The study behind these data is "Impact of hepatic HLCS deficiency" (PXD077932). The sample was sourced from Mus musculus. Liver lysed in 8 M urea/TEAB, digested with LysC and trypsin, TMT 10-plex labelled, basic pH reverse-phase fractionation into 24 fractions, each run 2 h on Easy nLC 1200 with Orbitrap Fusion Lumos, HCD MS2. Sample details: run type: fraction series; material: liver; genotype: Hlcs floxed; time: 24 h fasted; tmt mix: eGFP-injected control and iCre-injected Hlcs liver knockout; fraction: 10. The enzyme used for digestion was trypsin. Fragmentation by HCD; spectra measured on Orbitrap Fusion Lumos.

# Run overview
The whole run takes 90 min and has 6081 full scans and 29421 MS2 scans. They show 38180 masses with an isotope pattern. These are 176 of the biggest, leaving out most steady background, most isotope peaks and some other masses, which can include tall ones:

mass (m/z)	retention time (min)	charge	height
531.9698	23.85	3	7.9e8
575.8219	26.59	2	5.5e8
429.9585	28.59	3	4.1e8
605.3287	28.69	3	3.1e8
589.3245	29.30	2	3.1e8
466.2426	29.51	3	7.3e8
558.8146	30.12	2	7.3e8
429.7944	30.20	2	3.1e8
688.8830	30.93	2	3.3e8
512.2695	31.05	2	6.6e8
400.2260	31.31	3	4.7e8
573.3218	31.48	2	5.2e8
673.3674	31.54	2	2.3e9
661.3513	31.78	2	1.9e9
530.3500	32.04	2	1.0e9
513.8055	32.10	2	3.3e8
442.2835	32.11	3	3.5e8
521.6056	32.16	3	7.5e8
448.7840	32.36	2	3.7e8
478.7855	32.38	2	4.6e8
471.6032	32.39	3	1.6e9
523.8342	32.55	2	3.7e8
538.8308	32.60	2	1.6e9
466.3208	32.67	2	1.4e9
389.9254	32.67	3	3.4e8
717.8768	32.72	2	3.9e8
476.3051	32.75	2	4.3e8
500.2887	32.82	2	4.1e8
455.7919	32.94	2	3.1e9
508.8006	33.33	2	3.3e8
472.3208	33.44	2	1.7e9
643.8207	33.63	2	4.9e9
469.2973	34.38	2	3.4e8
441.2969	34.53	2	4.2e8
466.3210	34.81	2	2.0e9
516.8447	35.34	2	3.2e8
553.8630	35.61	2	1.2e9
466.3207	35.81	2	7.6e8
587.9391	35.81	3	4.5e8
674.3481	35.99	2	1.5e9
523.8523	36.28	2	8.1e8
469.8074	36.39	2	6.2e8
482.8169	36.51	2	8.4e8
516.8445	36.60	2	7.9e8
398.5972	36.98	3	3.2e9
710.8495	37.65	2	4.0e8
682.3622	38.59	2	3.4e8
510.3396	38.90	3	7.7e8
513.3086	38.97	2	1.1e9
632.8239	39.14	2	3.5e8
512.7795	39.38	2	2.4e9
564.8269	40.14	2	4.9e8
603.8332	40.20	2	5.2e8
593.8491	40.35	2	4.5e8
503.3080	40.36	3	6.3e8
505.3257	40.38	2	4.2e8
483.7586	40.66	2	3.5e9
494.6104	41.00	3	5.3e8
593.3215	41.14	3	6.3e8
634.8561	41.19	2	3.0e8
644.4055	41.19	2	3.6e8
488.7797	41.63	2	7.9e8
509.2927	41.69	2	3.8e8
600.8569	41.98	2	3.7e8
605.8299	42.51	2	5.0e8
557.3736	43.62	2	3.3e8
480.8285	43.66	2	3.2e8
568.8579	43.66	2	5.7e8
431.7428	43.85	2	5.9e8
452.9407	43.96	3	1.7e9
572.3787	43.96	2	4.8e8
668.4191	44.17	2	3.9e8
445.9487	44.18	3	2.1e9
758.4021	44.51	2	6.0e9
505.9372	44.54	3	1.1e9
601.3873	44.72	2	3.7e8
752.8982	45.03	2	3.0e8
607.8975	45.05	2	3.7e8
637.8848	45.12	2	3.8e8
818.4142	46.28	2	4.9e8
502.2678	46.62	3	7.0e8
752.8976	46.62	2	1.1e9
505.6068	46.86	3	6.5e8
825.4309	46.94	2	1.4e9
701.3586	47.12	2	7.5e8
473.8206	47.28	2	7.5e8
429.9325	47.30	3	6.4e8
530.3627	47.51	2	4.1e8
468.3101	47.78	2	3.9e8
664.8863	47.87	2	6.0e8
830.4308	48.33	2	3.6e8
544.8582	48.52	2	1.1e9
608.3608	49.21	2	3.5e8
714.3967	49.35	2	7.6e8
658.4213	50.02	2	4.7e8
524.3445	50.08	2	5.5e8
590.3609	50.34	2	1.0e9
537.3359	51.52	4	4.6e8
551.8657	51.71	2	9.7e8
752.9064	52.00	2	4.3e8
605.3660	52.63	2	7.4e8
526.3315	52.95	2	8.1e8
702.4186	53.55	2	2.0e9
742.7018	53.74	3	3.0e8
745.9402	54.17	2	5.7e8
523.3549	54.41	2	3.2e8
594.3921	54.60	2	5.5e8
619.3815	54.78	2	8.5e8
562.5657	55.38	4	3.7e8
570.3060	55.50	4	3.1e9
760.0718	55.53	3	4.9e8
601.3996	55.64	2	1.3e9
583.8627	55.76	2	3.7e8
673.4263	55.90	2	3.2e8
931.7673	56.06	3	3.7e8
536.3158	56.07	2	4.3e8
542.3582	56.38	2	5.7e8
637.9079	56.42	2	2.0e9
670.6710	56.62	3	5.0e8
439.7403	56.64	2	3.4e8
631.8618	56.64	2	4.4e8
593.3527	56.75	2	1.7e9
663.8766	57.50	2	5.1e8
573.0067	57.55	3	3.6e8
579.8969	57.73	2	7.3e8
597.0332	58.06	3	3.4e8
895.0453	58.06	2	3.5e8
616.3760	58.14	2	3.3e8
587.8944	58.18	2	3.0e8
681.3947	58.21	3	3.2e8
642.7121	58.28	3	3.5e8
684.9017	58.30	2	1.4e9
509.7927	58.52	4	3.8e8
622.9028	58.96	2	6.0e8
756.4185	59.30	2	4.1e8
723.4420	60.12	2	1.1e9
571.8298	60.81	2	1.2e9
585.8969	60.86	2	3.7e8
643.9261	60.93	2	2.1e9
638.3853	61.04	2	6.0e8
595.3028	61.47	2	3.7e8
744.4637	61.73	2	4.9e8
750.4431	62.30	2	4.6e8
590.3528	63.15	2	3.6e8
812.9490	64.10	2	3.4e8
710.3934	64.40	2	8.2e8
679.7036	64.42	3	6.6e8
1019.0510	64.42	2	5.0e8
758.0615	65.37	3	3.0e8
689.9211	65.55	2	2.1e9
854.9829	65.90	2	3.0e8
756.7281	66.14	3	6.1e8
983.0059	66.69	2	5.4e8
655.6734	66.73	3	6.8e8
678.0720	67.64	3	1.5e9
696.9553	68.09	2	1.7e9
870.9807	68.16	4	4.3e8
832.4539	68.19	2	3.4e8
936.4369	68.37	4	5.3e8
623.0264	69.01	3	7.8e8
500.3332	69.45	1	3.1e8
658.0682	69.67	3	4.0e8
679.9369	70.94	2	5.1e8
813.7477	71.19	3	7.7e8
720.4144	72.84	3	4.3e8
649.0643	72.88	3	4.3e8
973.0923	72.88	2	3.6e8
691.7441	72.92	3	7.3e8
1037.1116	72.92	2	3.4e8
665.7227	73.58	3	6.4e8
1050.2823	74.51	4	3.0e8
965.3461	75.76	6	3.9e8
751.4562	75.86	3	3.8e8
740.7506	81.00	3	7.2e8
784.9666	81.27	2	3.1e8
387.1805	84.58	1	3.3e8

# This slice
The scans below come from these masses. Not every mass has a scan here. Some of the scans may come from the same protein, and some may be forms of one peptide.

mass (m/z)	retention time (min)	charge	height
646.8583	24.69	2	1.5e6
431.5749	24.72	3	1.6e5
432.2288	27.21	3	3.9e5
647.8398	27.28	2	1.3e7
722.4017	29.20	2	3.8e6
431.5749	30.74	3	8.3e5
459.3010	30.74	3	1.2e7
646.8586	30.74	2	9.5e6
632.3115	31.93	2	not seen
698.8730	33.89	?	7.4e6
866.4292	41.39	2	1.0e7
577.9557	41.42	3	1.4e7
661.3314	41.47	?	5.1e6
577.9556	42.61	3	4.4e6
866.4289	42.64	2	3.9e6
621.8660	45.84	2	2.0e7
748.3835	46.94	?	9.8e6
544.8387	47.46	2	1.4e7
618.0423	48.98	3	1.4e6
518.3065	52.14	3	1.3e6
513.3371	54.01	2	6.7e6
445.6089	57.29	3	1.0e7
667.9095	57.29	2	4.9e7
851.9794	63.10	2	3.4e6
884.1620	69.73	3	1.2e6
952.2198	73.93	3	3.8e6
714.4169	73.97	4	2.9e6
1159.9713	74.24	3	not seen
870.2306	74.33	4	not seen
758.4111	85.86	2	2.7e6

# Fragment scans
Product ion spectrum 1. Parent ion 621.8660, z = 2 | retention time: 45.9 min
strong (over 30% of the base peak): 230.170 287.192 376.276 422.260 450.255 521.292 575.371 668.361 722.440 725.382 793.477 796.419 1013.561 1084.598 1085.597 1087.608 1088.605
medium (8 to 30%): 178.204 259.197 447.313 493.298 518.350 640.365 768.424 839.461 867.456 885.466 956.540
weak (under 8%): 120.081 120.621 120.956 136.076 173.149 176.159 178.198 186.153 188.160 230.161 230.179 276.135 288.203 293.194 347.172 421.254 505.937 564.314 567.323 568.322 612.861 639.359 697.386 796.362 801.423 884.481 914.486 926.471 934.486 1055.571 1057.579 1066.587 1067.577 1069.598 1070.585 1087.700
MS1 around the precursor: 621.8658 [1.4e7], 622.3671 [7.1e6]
ID: (+229.16)-GYAFGAAK(+229.16) (near certain)
From: Beta-ureidopropionase (Upb1, Q8VC97)
Peaks accounted for:
- 120.08: immonium F
- 136.08: immonium Y
- 230.17: intact tag
- 259.20: a1
- 276.14: int(AFG)
- 287.19: b1
- 347.17: int(AFGA)
- 376.28: y1
- 422.26: a2
- 447.31: y2
- 450.26: b2
- 493.30: a3
- 518.35: y3
- 521.29: b3
- 575.37: y4
- 612.86: p-H2O²⁺
- 640.37: a4
- 668.36: b4
- 697.39: a5
- 722.44: y5
- 725.38: b5
- 768.42: a6
- 793.48: y6
- 796.42: b6
- 839.46: a7
- 867.46: b7
- 956.54: y7

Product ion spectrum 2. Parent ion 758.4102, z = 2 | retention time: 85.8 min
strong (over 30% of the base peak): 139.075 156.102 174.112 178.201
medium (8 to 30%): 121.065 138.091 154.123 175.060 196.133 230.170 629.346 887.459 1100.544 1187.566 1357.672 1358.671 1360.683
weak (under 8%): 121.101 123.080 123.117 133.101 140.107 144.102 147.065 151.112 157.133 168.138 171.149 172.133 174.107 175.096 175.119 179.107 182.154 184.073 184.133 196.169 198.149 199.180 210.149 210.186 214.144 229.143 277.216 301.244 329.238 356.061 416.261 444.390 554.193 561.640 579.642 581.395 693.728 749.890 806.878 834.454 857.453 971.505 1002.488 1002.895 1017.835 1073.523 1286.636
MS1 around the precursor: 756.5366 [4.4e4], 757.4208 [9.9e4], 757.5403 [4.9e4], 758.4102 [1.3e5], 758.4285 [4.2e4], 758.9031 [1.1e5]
ID: no peptide assigned
Seems to contain ions of: (+229.16)-VNADEVGGEALGR, 2+, precursor 758.40. Ions: y1 175.12, y4 416.26, b4 629.35, b6 857.45, y9 887.46, b8 971.51, y10 1002.49, y11 1073.52, b9 1100.54, y12 1187.57

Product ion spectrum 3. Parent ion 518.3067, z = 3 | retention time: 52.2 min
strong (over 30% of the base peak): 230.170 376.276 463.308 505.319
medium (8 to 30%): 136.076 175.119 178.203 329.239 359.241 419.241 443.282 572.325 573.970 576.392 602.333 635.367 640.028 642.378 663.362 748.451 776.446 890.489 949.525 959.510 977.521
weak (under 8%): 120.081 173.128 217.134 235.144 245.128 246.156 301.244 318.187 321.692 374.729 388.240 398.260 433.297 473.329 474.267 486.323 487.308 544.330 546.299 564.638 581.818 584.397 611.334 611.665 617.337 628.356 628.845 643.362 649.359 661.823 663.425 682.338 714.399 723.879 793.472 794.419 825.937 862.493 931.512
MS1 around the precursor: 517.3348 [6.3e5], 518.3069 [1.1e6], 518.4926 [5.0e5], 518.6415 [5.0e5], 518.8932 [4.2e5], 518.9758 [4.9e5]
ID: YVRPFLNSISK(+229.16) (near certain)
From: 26S proteasome non-ATPase regulatory subunit 11 (Psmd11, Q8BG32)
Peaks accounted for:
- 120.08: immonium F
- 136.08: immonium Y
- 230.17: intact tag
- 235.14: a2
- 245.13: b2-H2O
- 376.28: y1
- 419.24: b3
- 463.31: y2
- 576.39: y3
- 635.37: a5
- 663.36: b5
- 663.43: y4
- 748.45: a6
- 776.45: b6
- 862.49: a7
- 890.49: b7
- 949.53: a8
- 959.51: b8-H2O
- 977.52: b8

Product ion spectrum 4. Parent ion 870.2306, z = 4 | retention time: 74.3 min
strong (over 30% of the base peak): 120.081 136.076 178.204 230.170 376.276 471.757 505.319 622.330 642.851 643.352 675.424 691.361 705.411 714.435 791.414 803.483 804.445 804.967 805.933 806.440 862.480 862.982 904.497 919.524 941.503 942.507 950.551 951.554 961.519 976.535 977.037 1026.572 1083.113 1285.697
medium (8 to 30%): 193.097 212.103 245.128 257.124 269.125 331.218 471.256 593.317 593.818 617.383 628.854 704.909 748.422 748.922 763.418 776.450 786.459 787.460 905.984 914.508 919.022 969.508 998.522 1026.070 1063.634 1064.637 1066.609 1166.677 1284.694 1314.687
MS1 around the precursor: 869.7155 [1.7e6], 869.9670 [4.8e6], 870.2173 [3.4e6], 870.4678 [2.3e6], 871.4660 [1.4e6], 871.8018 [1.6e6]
ID: (+229.16)-TPESFLGPNAALVDLDSLVSRPGPTPPGSK(+229.16) (near certain)
From: Epsin-1 (Epn1, Q80VP1)
Peaks accounted for:
- 120.08: immonium F
- 230.17: intact tag
- 257.12: int(NAA)
- 269.13: int(GPN)
- 331.22: b1
- 376.28: y1
- 617.38: y4
- 704.91: y12²⁺
- 705.41: y12²⁺+i
- 714.44: y5
- 763.42: a5
- 791.41: b5
- 804.97: y14²⁺
- 862.48: y15²⁺
- 862.98: y15²⁺+i
- 904.50: b6
- 919.02: y16²⁺
- 919.52: y16²⁺+i
- 951.55: y8-H2O
- 961.52: b7
- 976.54: y17²⁺
- 977.04: y17²⁺+i
- 1026.07: y18²⁺
- 1066.61: y9
- 1314.69: b11
Probably mixed in: (+229.16)-EFANIHPFVPLDQAQGYQQLFQGLEK(+229.16), 4+, precursor 869.72. Ions: y2 505.32, y4 675.42, b4 691.36, y5 803.48, b5 804.45, b6 941.50, y6 950.55, y7 1063.63, b9 1284.69

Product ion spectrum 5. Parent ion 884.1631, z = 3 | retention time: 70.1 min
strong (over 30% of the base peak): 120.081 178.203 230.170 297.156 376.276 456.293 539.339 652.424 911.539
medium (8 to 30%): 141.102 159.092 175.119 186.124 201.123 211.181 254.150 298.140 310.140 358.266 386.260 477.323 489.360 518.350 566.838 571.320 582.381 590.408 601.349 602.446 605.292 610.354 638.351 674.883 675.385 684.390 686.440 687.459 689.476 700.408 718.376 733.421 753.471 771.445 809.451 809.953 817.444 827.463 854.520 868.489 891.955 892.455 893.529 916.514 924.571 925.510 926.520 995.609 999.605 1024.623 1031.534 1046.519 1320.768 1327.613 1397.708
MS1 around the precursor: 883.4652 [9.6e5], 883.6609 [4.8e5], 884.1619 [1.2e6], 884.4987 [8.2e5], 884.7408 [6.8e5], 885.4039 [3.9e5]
ID: ISALQSAGVVVSMSPAQLGTTIYK(+229.16) (very likely)
From: Succinate--CoA ligase [ADP/GDP-forming] subunit alpha, mitochondrial (Suclg1, Q9WUM5)
Peaks accounted for:
- 201.12: b2
- 230.17: intact tag
- 254.15: b3-H2O
- 297.16: int(PAQ)
- 358.27: y1-H2O
- 376.28: y1
- 539.34: y2
- 652.42: y3
- 753.47: y4
- 809.45: b9-H2O
- 827.46: b9
- 854.52: y5
- 893.53: y6-H2O
- 911.54: y6
- 1024.62: y7
- 1320.77: y10

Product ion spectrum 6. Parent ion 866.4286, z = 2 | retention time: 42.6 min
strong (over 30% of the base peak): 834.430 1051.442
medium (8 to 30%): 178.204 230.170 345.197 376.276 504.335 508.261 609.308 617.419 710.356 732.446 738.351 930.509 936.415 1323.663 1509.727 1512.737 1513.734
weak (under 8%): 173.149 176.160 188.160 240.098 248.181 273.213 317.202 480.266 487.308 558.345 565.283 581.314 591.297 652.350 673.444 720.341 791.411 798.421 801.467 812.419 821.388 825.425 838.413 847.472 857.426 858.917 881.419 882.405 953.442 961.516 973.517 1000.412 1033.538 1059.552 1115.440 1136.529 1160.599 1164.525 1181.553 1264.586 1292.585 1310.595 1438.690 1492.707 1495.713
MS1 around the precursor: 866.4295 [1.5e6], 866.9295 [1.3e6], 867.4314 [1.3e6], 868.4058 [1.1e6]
ID: (+229.16)-DYTEM(+15.99)N(+0.98)DLQK(+229.16) (near certain)
From: Glutathione peroxidase 1 (Gpx1, P11352)
Peaks accounted for:
- 230.17: intact tag
- 317.20: a1
- 345.20: b1
- 376.28: y1
- 480.27: a2
- 487.31: y2-NH3
- 504.34: y2
- 508.26: b2
- 581.31: a3
- 591.30: b3-H2O
- 609.31: b3
- 617.42: y3
- 710.36: a4
- 720.34: b4-H2O
- 732.45: y4
- 738.35: b4
- 821.39: b5-CH4SO
- 834.43: p-CH4SO²⁺
- 847.47: y5
- 857.43: p-H2O²⁺
- 930.51: y6-CH4SO
- 936.42: b6-CH4SO
- 1000.41: b6
- 1051.44: b7-CH4SO
- 1059.55: y7-CH4SO
- 1115.44: b7
- 1160.60: y8-CH4SO
- 1164.53: b8-CH4SO
- 1292.59: b9-CH4SO
- 1323.66: y9-CH4SO

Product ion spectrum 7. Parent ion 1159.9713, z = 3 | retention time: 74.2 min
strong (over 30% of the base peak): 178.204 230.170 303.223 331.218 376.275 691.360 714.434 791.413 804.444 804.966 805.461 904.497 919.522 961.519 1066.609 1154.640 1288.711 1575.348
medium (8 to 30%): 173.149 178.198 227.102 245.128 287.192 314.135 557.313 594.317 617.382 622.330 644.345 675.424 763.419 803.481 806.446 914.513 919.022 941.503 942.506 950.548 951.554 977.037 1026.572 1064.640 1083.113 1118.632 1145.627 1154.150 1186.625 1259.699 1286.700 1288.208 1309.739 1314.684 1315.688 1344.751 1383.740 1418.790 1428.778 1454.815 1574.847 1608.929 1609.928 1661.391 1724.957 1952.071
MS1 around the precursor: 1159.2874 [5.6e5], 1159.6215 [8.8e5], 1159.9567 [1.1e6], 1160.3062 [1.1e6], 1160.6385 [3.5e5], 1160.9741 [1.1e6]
Same neutral mass as scan 4, at another charge and at about the same time. Recurring here: that scan's b7, b11, y1, y4, y5, y9, y14²⁺ and y16²⁺.
ID: (+229.16)-TPESFLGPNAALVDLDSLVSRPGPTPPGSK(+229.16) (near certain)
From: Epsin-1 (Epn1, Q80VP1)
Peaks accounted for:
- 230.17: intact tag
- 303.22: a1
- 314.14: int(PES)
- 331.22: b1
- 376.28: y1
- 557.31: b3
- 617.38: y4
- 644.35: b4
- 714.43: y5
- 763.42: a5
- 791.41: b5
- 804.97: y14²⁺
- 805.46: y14²⁺+i
- 904.50: b6
- 919.02: y16²⁺
- 919.52: y16²⁺+i
- 951.55: y8-H2O
- 961.52: b7
- 1066.61: y9
- 1286.70: a11
- 1309.74: y11
- 1314.68: b11
- 1315.69: b11+i
- 1608.93: y14
- 1609.93: y14+i
- 1952.07: y17

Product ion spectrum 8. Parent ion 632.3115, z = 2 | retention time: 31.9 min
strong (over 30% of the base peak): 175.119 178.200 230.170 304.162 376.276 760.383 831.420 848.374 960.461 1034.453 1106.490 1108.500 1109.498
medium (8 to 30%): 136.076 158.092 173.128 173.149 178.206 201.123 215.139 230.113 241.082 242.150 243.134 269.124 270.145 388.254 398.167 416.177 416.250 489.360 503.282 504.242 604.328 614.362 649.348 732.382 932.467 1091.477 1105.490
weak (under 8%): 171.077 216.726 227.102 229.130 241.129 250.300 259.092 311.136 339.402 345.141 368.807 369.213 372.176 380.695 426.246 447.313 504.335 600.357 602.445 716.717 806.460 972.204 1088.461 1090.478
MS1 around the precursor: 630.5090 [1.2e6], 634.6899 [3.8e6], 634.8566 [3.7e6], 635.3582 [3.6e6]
ID: (+229.16)-WSEQAEER (near certain)
From: Golgin subfamily A member 2 (Golga2, Q921M4)
Peaks accounted for:
- 158.09: y1-NH3
- 175.12: y1
- 230.17: intact tag
- 304.16: y2
- 345.14: int(SEQ)
- 388.25: a1
- 416.18: y3-NH3
- 416.25: b1
- 503.28: b2
- 504.24: y4
- 604.33: a3
- 760.38: b4
- 831.42: b5
- 848.37: y7
- 932.47: a6
- 960.46: b6

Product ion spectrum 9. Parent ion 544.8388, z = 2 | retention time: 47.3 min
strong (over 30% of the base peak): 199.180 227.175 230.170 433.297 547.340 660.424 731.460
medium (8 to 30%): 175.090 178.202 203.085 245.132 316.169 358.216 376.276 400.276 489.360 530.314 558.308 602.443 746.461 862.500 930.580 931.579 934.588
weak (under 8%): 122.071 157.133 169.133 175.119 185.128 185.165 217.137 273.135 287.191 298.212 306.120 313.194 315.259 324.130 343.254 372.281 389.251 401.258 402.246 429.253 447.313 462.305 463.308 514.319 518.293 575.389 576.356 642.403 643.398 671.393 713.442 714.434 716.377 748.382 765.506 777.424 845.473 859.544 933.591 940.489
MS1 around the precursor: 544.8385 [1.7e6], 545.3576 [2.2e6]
ID: ILMAINGK(+229.16) (near certain)
From: Membrane-associated progesterone receptor component 1 (Pgrmc1, O55022)
Peaks accounted for:
- 157.13: int(AI-CO)
- 175.09: int(MA-CO)
- 185.13: int(AI)
- 199.18: a2
- 203.09: int(MA)
- 217.14: int(LM-CO)
- 227.18: b2
- 230.17: intact tag
- 245.13: int(LM)
- 316.17: int(LMA)
- 358.22: b3
- 376.28: y1
- 401.26: a4
- 429.25: b4
- 433.30: y2
- 530.31: y3-NH3
- 547.34: y3
- 643.40: y4-NH3
- 660.42: y4
- 714.43: y5-NH3
- 731.46: y5
- 845.47: y6-NH3
- 862.50: y6

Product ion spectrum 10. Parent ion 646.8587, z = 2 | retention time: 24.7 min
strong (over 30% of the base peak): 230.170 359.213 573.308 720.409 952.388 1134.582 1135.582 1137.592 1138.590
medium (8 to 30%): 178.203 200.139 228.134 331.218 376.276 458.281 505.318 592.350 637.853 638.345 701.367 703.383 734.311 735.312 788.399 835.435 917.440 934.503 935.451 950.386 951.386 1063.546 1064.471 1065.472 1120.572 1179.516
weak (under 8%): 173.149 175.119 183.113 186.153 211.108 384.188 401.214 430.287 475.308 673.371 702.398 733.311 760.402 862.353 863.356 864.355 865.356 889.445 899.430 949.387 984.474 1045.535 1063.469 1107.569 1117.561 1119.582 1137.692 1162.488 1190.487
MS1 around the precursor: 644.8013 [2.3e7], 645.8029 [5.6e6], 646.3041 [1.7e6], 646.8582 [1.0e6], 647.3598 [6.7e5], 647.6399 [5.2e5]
ID: (+229.16)-EVDQSEK(+229.16) (near certain)
From: Activating transcription factor 7-interacting protein 1 (Atf7ip, Q7TT18)
Peaks accounted for:
- 230.17: intact tag
- 331.22: a1
- 359.21: b1
- 376.28: y1
- 430.29: a2
- 458.28: b2
- 505.32: y2
- 573.31: b3
- 592.35: y3
- 637.85: p-H2O²⁺
- 638.35: p-NH3²⁺
- 673.37: a4
- 701.37: b4
- 702.40: y4-H2O
- 703.38: y4-NH3
- 720.41: y4
- 760.40: a5
- 788.40: b5
- 835.44: y5
- 889.45: a6
- 899.43: b6-H2O
- 917.44: b6
- 934.50: y6

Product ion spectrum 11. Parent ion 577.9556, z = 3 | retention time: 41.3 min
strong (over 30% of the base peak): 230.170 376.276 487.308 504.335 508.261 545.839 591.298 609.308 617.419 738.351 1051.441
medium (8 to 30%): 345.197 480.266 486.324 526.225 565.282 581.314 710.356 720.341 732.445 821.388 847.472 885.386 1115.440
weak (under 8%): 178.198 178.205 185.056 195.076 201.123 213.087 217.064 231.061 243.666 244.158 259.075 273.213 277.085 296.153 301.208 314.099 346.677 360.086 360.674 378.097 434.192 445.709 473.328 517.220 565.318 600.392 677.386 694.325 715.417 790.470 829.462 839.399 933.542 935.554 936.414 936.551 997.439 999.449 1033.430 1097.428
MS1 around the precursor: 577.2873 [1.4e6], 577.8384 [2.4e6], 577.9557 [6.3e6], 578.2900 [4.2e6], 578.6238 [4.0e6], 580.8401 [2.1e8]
The same neutral mass as scan 6, at another charge. Shared peaks include scan 6's b3, b4, b7, y1, y2, y3, y4 and y5.
ID: (+229.16)-DYTEM(+15.99)N(+0.98)DLQK(+229.16) (near certain)
From: Glutathione peroxidase 1 (Gpx1, P11352)
Peaks accounted for:
- 230.17: intact tag
- 231.06: int(N(+0.98)D)
- 244.16: y2-NH3²⁺
- 259.08: int(EM(+15.99)-H2O)
- 277.09: int(EM(+15.99))
- 345.20: b1
- 376.28: y1
- 378.10: int(M(+15.99)N(+0.98)D)
- 480.27: a2
- 486.32: y2-H2O
- 487.31: y2-NH3
- 504.34: y2
- 508.26: b2
- 581.31: a3
- 591.30: b3-H2O
- 600.39: y3-NH3
- 609.31: b3
- 617.42: y3
- 710.36: a4
- 715.42: y4-NH3
- 720.34: b4-H2O
- 732.45: y4
- 738.35: b4
- 821.39: b5-CH4SO
- 829.46: y5-H2O
- 847.47: y5
- 885.39: b5
- 936.41: b6-CH4SO
- 1051.44: b7-CH4SO
- 1097.43: b7-H2O
- 1115.44: b7

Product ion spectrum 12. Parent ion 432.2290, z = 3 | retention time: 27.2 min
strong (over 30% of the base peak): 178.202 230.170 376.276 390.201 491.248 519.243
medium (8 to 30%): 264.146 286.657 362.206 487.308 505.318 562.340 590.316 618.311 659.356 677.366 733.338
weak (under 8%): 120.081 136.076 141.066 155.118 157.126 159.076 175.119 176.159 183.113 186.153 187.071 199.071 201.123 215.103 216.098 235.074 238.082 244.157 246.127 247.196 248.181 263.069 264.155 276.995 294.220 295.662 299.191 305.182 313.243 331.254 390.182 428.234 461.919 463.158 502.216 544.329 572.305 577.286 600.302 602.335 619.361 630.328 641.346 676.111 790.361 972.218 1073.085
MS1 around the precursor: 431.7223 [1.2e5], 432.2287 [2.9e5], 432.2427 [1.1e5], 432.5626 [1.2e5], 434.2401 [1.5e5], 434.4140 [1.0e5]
ID: (+229.16)-C(+57.02)EVN(+0.98)GEK(+229.16) (near certain)
From: Glutathione peroxidase 1 (Gpx1, P11352)
Peaks accounted for:
- 159.08: int(GE-CO)
- 187.07: int(GE)
- 215.10: int(VN(+0.98))
- 230.17: intact tag
- 244.16: y2-H2O²⁺
- 362.21: a1
- 376.28: y1
- 390.20: b1
- 487.31: y2-H2O
- 491.25: a2
- 505.32: y2
- 519.24: b2
- 544.33: y3-H2O
- 562.34: y3
- 590.32: a3
- 600.30: b3-H2O
- 618.31: b3
- 659.36: y4-H2O
- 677.37: y4
- 733.34: b4
- 790.36: b5

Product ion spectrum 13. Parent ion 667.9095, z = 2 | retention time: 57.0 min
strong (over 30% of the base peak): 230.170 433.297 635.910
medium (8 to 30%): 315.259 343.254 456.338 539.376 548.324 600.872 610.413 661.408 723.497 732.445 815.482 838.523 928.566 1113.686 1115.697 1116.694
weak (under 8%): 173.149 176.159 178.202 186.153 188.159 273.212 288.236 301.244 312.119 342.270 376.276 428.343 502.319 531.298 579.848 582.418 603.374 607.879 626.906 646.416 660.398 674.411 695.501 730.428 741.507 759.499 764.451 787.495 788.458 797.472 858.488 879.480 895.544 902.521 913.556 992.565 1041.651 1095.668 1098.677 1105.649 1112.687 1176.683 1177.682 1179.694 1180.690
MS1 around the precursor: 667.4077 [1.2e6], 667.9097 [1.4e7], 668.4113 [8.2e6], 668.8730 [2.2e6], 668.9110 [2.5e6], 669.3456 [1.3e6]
ID: (+229.16)-ILM(+15.99)AIN(+0.98)GK(+229.16) (near certain)
From: Membrane-associated progesterone receptor component 1 (Pgrmc1, O55022)
Peaks accounted for:
- 230.17: intact tag
- 315.26: a1
- 343.25: b1
- 376.28: y1
- 428.34: a2
- 433.30: y2
- 456.34: b2
- 531.30: y3-NH3
- 539.38: b3-CH4SO
- 548.32: y3
- 603.37: b3
- 610.41: b4-CH4SO
- 635.91: p-CH4SO²⁺
- 646.42: a4
- 661.41: y4
- 674.41: b4
- 723.50: b5-CH4SO
- 732.45: y5
- 759.50: a5
- 787.50: b5
- 815.48: y6-CH4SO
- 838.52: b6-CH4SO
- 879.48: y6
- 895.54: b7-CH4SO
- 902.52: b6
- 928.57: y7-CH4SO
- 992.57: y7

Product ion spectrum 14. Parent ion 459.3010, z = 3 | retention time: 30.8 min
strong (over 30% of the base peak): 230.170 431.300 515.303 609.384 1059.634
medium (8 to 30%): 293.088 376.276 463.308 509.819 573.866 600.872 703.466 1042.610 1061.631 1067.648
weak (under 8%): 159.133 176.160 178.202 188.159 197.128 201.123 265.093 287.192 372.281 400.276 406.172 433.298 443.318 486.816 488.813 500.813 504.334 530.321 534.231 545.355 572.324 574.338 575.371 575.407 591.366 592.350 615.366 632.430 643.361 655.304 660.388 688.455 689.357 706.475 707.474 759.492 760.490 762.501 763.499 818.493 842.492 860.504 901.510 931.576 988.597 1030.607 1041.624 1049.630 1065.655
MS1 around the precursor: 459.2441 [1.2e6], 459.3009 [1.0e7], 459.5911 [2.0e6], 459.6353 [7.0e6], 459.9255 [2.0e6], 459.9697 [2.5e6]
ID: (+229.16)-GLDGAK(+229.16)K(+229.16) (near certain)
From: Dermcidin (DCD, P81605, Homo sapiens), a common contaminant
Peaks accounted for:
- 230.17: intact tag
- 287.19: b1
- 372.28: a2
- 376.28: y1
- 400.28: b2
- 431.30: y4²⁺
- 488.81: y5²⁺
- 500.81: b6²⁺
- 515.30: b3
- 545.36: y6²⁺
- 572.32: b4
- 615.37: a5
- 643.36: b5

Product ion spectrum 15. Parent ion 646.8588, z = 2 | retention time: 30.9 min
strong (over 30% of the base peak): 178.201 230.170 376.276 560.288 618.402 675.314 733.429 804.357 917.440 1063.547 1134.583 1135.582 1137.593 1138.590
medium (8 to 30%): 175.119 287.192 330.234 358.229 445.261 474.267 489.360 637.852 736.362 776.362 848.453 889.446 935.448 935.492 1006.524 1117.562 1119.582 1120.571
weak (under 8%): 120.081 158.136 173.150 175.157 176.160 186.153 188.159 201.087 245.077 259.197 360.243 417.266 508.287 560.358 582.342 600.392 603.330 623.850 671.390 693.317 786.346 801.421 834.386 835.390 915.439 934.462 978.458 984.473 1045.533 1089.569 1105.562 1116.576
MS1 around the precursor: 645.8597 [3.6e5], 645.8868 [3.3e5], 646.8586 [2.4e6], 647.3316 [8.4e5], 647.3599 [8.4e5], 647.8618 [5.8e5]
ID: (+229.16)-GASDDEIK(+229.16) (near certain)
From: DnaJ homolog subfamily B member 1 (Dnajb1, Q9QYJ3)
Peaks accounted for:
- 230.17: intact tag
- 245.08: int(DE)
- 259.20: a1
- 287.19: b1
- 330.23: a2
- 358.23: b2
- 376.28: y1
- 417.27: a3
- 445.26: b3
- 489.36: y2
- 560.29: b4
- 600.39: y3-H2O
- 618.40: y3
- 637.85: p-H2O²⁺
- 675.31: b5
- 733.43: y4
- 776.36: a6
- 786.35: b6-H2O
- 804.36: b6
- 848.45: y5
- 889.45: a7
- 917.44: b7
- 935.49: y6
- 1006.52: y7

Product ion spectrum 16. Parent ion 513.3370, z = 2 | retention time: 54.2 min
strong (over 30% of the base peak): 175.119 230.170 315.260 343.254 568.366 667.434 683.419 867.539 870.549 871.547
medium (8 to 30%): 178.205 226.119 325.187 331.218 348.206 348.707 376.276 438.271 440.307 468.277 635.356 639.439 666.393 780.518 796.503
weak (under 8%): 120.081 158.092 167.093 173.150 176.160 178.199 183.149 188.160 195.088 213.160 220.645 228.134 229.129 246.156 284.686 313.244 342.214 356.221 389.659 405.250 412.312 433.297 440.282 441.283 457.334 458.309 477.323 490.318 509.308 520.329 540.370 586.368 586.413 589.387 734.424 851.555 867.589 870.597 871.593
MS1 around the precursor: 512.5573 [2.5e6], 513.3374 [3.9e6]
ID: (+229.16)-LPQVLAR (near certain)
From: Methyltransferase like 27 (Mettl27, Q8BGM4)
Peaks accounted for:
- 158.09: y1-NH3
- 175.12: y1
- 213.16: int(VL)
- 226.12: int(PQ)
- 228.13: int(QV)
- 229.13: y2-NH3
- 230.17: intact tag
- 246.16: y2
- 315.26: a1
- 325.19: int(PQV)
- 342.21: y6²⁺
- 343.25: b1
- 412.31: a2
- 438.27: int(PQVL)
- 440.31: b2
- 441.28: y4-NH3
- 458.31: y4
- 509.31: int(PQVLA)
- 540.37: a3
- 568.37: b3
- 586.37: y5
- 639.44: a4
- 666.39: y6-NH3
- 667.43: b4
- 683.42: y6
- 780.52: b5
- 851.56: b6

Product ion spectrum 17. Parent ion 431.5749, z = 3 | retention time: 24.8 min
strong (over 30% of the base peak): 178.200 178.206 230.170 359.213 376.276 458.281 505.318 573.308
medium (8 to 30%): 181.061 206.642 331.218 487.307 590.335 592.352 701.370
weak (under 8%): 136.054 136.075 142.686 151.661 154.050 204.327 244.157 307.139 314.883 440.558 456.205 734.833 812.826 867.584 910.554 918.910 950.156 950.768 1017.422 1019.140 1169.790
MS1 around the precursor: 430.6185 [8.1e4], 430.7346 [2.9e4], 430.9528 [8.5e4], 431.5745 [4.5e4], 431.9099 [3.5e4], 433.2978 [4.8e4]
The same neutral mass as scan 10, at another charge and at about the same time. Shared peaks include that scan's b1, b2, b3, b4, y1, y2 and y3.
ID: (+229.16)-EVDQSEK(+229.16) (near certain)
From: Activating transcription factor 7-interacting protein 1 (Atf7ip, Q7TT18)
Peaks accounted for:
- 230.17: intact tag
- 244.16: y2-H2O²⁺
- 331.22: a1
- 359.21: b1
- 376.28: y1
- 458.28: b2
- 487.31: y2-H2O
- 505.32: y2
- 573.31: b3
- 592.35: y3
- 701.37: b4

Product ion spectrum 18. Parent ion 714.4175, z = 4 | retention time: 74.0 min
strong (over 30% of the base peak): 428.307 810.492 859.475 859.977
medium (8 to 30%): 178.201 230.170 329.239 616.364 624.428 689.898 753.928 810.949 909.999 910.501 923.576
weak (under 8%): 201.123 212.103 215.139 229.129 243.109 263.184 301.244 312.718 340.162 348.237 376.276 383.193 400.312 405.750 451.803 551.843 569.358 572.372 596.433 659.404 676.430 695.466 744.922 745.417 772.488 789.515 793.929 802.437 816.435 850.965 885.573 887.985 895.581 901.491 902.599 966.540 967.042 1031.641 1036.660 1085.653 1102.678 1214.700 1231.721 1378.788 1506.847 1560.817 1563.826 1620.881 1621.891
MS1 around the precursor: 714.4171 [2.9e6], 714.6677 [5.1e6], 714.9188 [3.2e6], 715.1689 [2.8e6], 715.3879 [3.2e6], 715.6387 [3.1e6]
ID: (+229.16)-VVPVADIITPNQFEAELLSGRK(+229.16) (near certain)
From: Pyridoxal kinase (Pdxk, Q8K183)
Peaks accounted for:
- 201.12: int(LS)
- 212.10: int(PN)
- 215.14: int(IT)
- 230.17: intact tag
- 243.11: int(NQ)
- 301.24: a1
- 329.24: b1
- 340.16: int(PNQ)
- 376.28: y1
- 383.19: int(PVAD)
- 400.31: a2
- 428.31: b2
- 451.80: y6²⁺
- 551.84: y8²⁺
- 572.37: y3-NH3
- 596.43: a4
- 616.36: y9²⁺
- 624.43: b4
- 659.40: y4-NH3
- 676.43: y4
- 689.90: y10²⁺
- 695.47: b5
- 744.92: y11-H2O²⁺
- 745.42: y11-NH3²⁺
- 753.93: y11²⁺
- 772.49: y5-NH3
- 789.52: y5
- 802.44: y12-NH3²⁺
- 810.49: b6
- 810.95: y12²⁺
- 850.97: y13-NH3²⁺
- 859.48: y13²⁺
- 859.98: y13²⁺+i
- 885.57: y6-NH3
- 895.58: a7
- 901.49: y14-NH3²⁺
- 902.60: y6
- 910.00: y14²⁺
- 910.50: y14²⁺+i
- 923.58: b7
- 966.54: y15²⁺
- 967.04: y15²⁺+i
- 1031.64: y7
- 1036.66: b8
- 1085.65: y8-NH3
- 1102.68: y8
- 1214.70: y9-NH3
- 1231.72: y9
- 1378.79: y10
- 1506.85: y11
- 1620.88: y12
- 1621.89: y12+i

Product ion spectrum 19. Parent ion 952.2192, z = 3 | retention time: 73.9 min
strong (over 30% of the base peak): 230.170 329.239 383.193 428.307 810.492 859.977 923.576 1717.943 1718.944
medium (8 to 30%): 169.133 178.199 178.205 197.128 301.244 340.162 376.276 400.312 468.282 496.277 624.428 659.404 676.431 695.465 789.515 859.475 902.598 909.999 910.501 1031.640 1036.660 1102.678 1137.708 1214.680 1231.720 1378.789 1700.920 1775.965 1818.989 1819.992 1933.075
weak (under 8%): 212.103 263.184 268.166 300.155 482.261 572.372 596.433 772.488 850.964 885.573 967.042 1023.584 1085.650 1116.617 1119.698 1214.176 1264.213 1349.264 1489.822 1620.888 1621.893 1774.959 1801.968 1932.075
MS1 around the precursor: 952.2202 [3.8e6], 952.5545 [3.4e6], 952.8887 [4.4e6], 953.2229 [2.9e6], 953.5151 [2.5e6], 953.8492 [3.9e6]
The same neutral mass as scan 18, in a different charge state and at about the same time. The peaks in common include scan 18's y6, y7, y8, y9, y10, y12, y13²⁺ and y14²⁺.
ID: (+229.16)-VVPVADIITPNQFEAELLSGRK(+229.16) (near certain)
From: Pyridoxal kinase (Pdxk, Q8K183)
Peaks accounted for:
- 169.13: int(VP-CO)
- 197.13: int(VP)
- 212.10: int(PN)
- 230.17: intact tag
- 268.17: int(PVA)
- 300.16: int(ADI)
- 301.24: a1
- 329.24: b1
- 340.16: int(PNQ)
- 376.28: y1
- 383.19: int(PVAD)
- 400.31: a2
- 428.31: b2
- 496.28: int(PVADI)
- 572.37: y3-NH3
- 596.43: a4
- 624.43: b4
- 659.40: y4-NH3
- 676.43: y4
- 695.47: b5
- 772.49: y5-NH3
- 789.52: y5
- 810.49: b6
- 850.96: y13-NH3²⁺
- 859.48: y13²⁺
- 859.98: y13²⁺+i
- 885.57: y6-NH3
- 902.60: y6
- 910.00: y14²⁺
- 910.50: y14²⁺+i
- 923.58: b7
- 1031.64: y7
- 1036.66: b8
- 1085.65: y8-NH3
- 1102.68: y8
- 1119.70: b9-H2O
- 1137.71: b9
- 1214.18: y20²⁺
- 1231.72: y9
- 1378.79: y10
- 1489.82: y11-NH3
- 1620.89: y12
- 1621.89: y12+i
- 1700.92: y13-NH3
- 1717.94: y13
- 1718.94: y13+i
- 1801.97: y14-NH3
- 1818.99: y14
- 1819.99: y14+i
- 1932.08: y15
- 1933.08: y15+i

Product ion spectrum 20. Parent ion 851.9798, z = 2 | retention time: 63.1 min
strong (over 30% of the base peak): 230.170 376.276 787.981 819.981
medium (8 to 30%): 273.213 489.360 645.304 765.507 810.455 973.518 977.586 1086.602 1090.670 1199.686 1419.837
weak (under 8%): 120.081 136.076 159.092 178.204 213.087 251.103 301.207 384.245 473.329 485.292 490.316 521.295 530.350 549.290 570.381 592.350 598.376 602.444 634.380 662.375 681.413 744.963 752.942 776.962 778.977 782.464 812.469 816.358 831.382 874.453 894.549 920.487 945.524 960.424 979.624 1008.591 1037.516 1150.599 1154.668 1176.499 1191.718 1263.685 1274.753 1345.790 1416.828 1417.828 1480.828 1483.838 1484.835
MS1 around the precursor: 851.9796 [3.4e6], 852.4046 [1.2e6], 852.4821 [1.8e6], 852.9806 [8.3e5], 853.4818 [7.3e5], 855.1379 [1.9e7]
ID: (+229.16)-AM(+15.99)TLM(+15.99)EYLIK(+229.16) (near certain)
From: Epsin-1 (Epn1, Q80VP1)
Peaks accounted for:
- 136.08: immonium Y
- 230.17: intact tag
- 273.21: a1
- 301.21: b1
- 376.28: y1
- 384.25: b2-CH4SO
- 485.29: b3-CH4SO
- 489.36: y2
- 521.30: y6²⁺
- 549.29: b3
- 598.38: b4-CH4SO
- 602.44: y3
- 634.38: a4
- 662.38: b4
- 765.51: y4
- 819.98: p-CH4SO²⁺
- 874.45: b6-CH4SO
- 894.55: y5
- 977.59: y6-CH4SO
- 1037.52: b7-CH4SO
- 1090.67: y7-CH4SO
- 1150.60: b8-CH4SO
- 1154.67: y7
- 1191.72: y8-CH4SO
- 1263.69: b9-CH4SO

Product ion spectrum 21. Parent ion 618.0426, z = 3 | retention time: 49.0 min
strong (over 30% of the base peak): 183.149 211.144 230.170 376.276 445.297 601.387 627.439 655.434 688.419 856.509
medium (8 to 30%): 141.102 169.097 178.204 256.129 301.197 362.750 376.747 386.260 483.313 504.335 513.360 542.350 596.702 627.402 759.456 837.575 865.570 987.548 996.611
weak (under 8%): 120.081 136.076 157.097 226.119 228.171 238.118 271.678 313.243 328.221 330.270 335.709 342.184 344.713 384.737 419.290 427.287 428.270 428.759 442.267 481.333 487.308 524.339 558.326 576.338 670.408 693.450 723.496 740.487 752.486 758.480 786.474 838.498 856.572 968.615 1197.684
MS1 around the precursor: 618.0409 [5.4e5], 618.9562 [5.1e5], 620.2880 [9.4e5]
ID: SK(+229.16)PIPIMPASPQK(+229.16) (near certain)
From: Dynamin-1-like protein (Dnm1l, Q8K1M6)
Peaks accounted for:
- 141.10: int(PA-CO)
- 169.10: int(PA)
- 183.15: int(PI-CO)
- 211.14: int(PI)
- 226.12: int(PQ)
- 230.17: intact tag
- 238.12: int(PAS-H2O)
- 256.13: int(PAS)
- 271.68: b3²⁺
- 301.20: y3²⁺
- 328.22: b4²⁺
- 335.71: y4-H2O²⁺
- 342.18: int(PIM)
- 344.71: y4²⁺
- 376.28: y1
- 376.75: b5²⁺
- 427.29: b2-H2O
- 428.27: b2-NH3
- 428.76: y6²⁺
- 445.30: b2
- 487.31: y2-NH3
- 504.34: y2
- 524.34: b3-H2O
- 542.35: b3
- 601.39: y3
- 627.44: a4
- 655.43: b4
- 670.41: y4-H2O
- 688.42: y4
- 752.49: b5
- 759.46: y5
- 837.58: a6
- 838.50: y6-H2O
- 856.51: y6
- 865.57: b6
- 968.62: a7
- 987.55: y7
- 996.61: b7
- 1197.68: y9

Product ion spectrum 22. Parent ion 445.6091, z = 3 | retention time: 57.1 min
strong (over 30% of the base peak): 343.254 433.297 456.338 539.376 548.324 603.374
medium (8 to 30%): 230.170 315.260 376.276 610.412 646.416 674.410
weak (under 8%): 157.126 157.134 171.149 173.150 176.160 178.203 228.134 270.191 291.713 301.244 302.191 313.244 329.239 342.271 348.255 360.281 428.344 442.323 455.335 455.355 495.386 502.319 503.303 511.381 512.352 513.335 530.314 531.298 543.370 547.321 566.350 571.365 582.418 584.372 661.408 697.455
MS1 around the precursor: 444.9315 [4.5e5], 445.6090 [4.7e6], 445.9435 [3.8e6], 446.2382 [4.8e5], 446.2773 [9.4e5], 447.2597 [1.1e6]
The same neutral mass as scan 13, at another charge and at about the same time. Shared peaks include scan 13's b1, b2, b3, b4, y1, y2, y3 and y4.
ID: (+229.16)-ILM(+15.99)AIN(+0.98)GK(+229.16) (near certain)
From: Membrane-associated progesterone receptor component 1 (Pgrmc1, O55022)
Peaks accounted for:
- 230.17: intact tag
- 315.26: a1
- 343.25: b1
- 376.28: y1
- 428.34: a2
- 433.30: y2
- 456.34: b2
- 530.31: y3-H2O
- 531.30: y3-NH3
- 539.38: b3-CH4SO
- 548.32: y3
- 603.37: b3
- 610.41: b4-CH4SO
- 646.42: a4
- 661.41: y4
- 674.41: b4

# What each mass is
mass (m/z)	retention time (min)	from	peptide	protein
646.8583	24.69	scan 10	(+229.16)-EVDQSEK(+229.16)	Atf7ip
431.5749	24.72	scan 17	(+229.16)-EVDQSEK(+229.16)	Atf7ip
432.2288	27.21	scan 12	(+229.16)-C(+57.02)EVN(+0.98)GEK(+229.16)	Gpx1
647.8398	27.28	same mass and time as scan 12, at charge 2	(+229.16)-C(+57.02)EVN(+0.98)GEK(+229.16)	Gpx1
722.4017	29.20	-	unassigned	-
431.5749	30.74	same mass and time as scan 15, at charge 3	(+229.16)-GASDDEIK(+229.16)	Dnajb1
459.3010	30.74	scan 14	(+229.16)-GLDGAK(+229.16)K(+229.16)	DCD of Homo sapiens, a contaminant
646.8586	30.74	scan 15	(+229.16)-GASDDEIK(+229.16)	Dnajb1
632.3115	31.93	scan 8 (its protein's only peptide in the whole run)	(+229.16)-WSEQAEER	Golga2 (rests on one peptide)
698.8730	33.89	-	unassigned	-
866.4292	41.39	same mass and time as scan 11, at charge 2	(+229.16)-DYTEM(+15.99)N(+0.98)DLQK(+229.16)	Gpx1
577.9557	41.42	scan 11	(+229.16)-DYTEM(+15.99)N(+0.98)DLQK(+229.16)	Gpx1
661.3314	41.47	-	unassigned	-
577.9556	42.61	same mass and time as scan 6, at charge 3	(+229.16)-DYTEM(+15.99)N(+0.98)DLQK(+229.16)	Gpx1
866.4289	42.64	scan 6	(+229.16)-DYTEM(+15.99)N(+0.98)DLQK(+229.16)	Gpx1
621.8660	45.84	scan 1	(+229.16)-GYAFGAAK(+229.16)	Upb1
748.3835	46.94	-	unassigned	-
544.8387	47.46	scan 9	ILMAINGK(+229.16)	Pgrmc1
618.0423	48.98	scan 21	SK(+229.16)PIPIMPASPQK(+229.16)	Dnm1l
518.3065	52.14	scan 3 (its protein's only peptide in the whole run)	YVRPFLNSISK(+229.16)	Psmd11 (rests on one peptide)
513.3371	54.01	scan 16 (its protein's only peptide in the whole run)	(+229.16)-LPQVLAR	Mettl27 (rests on one peptide)
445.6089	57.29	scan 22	(+229.16)-ILM(+15.99)AIN(+0.98)GK(+229.16)	Pgrmc1
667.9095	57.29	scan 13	(+229.16)-ILM(+15.99)AIN(+0.98)GK(+229.16)	Pgrmc1
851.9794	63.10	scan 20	(+229.16)-AM(+15.99)TLM(+15.99)EYLIK(+229.16)	Epn1
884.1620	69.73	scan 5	ISALQSAGVVVSMSPAQLGTTIYK(+229.16)	Suclg1
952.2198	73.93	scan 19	(+229.16)-VVPVADIITPNQFEAELLSGRK(+229.16)	Pdxk
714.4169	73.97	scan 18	(+229.16)-VVPVADIITPNQFEAELLSGRK(+229.16)	Pdxk
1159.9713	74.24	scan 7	(+229.16)-TPESFLGPNAALVDLDSLVSRPGPTPPGSK(+229.16)	Epn1
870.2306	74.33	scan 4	(+229.16)-TPESFLGPNAALVDLDSLVSRPGPTPPGSK(+229.16)	Epn1
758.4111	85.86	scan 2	unassigned	-

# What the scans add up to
- Scans 4, 7 and 20: 2 peptides of Epsin-1 (Epn1, Q80VP1). These scans cover residues 77-86 and 469-498 of its 575 residues.
- Scans 6, 11 and 12: 2 peptides of Glutathione peroxidase 1 (Gpx1, P11352). These scans cover residues 53-62 and 113-119 of its 201 residues.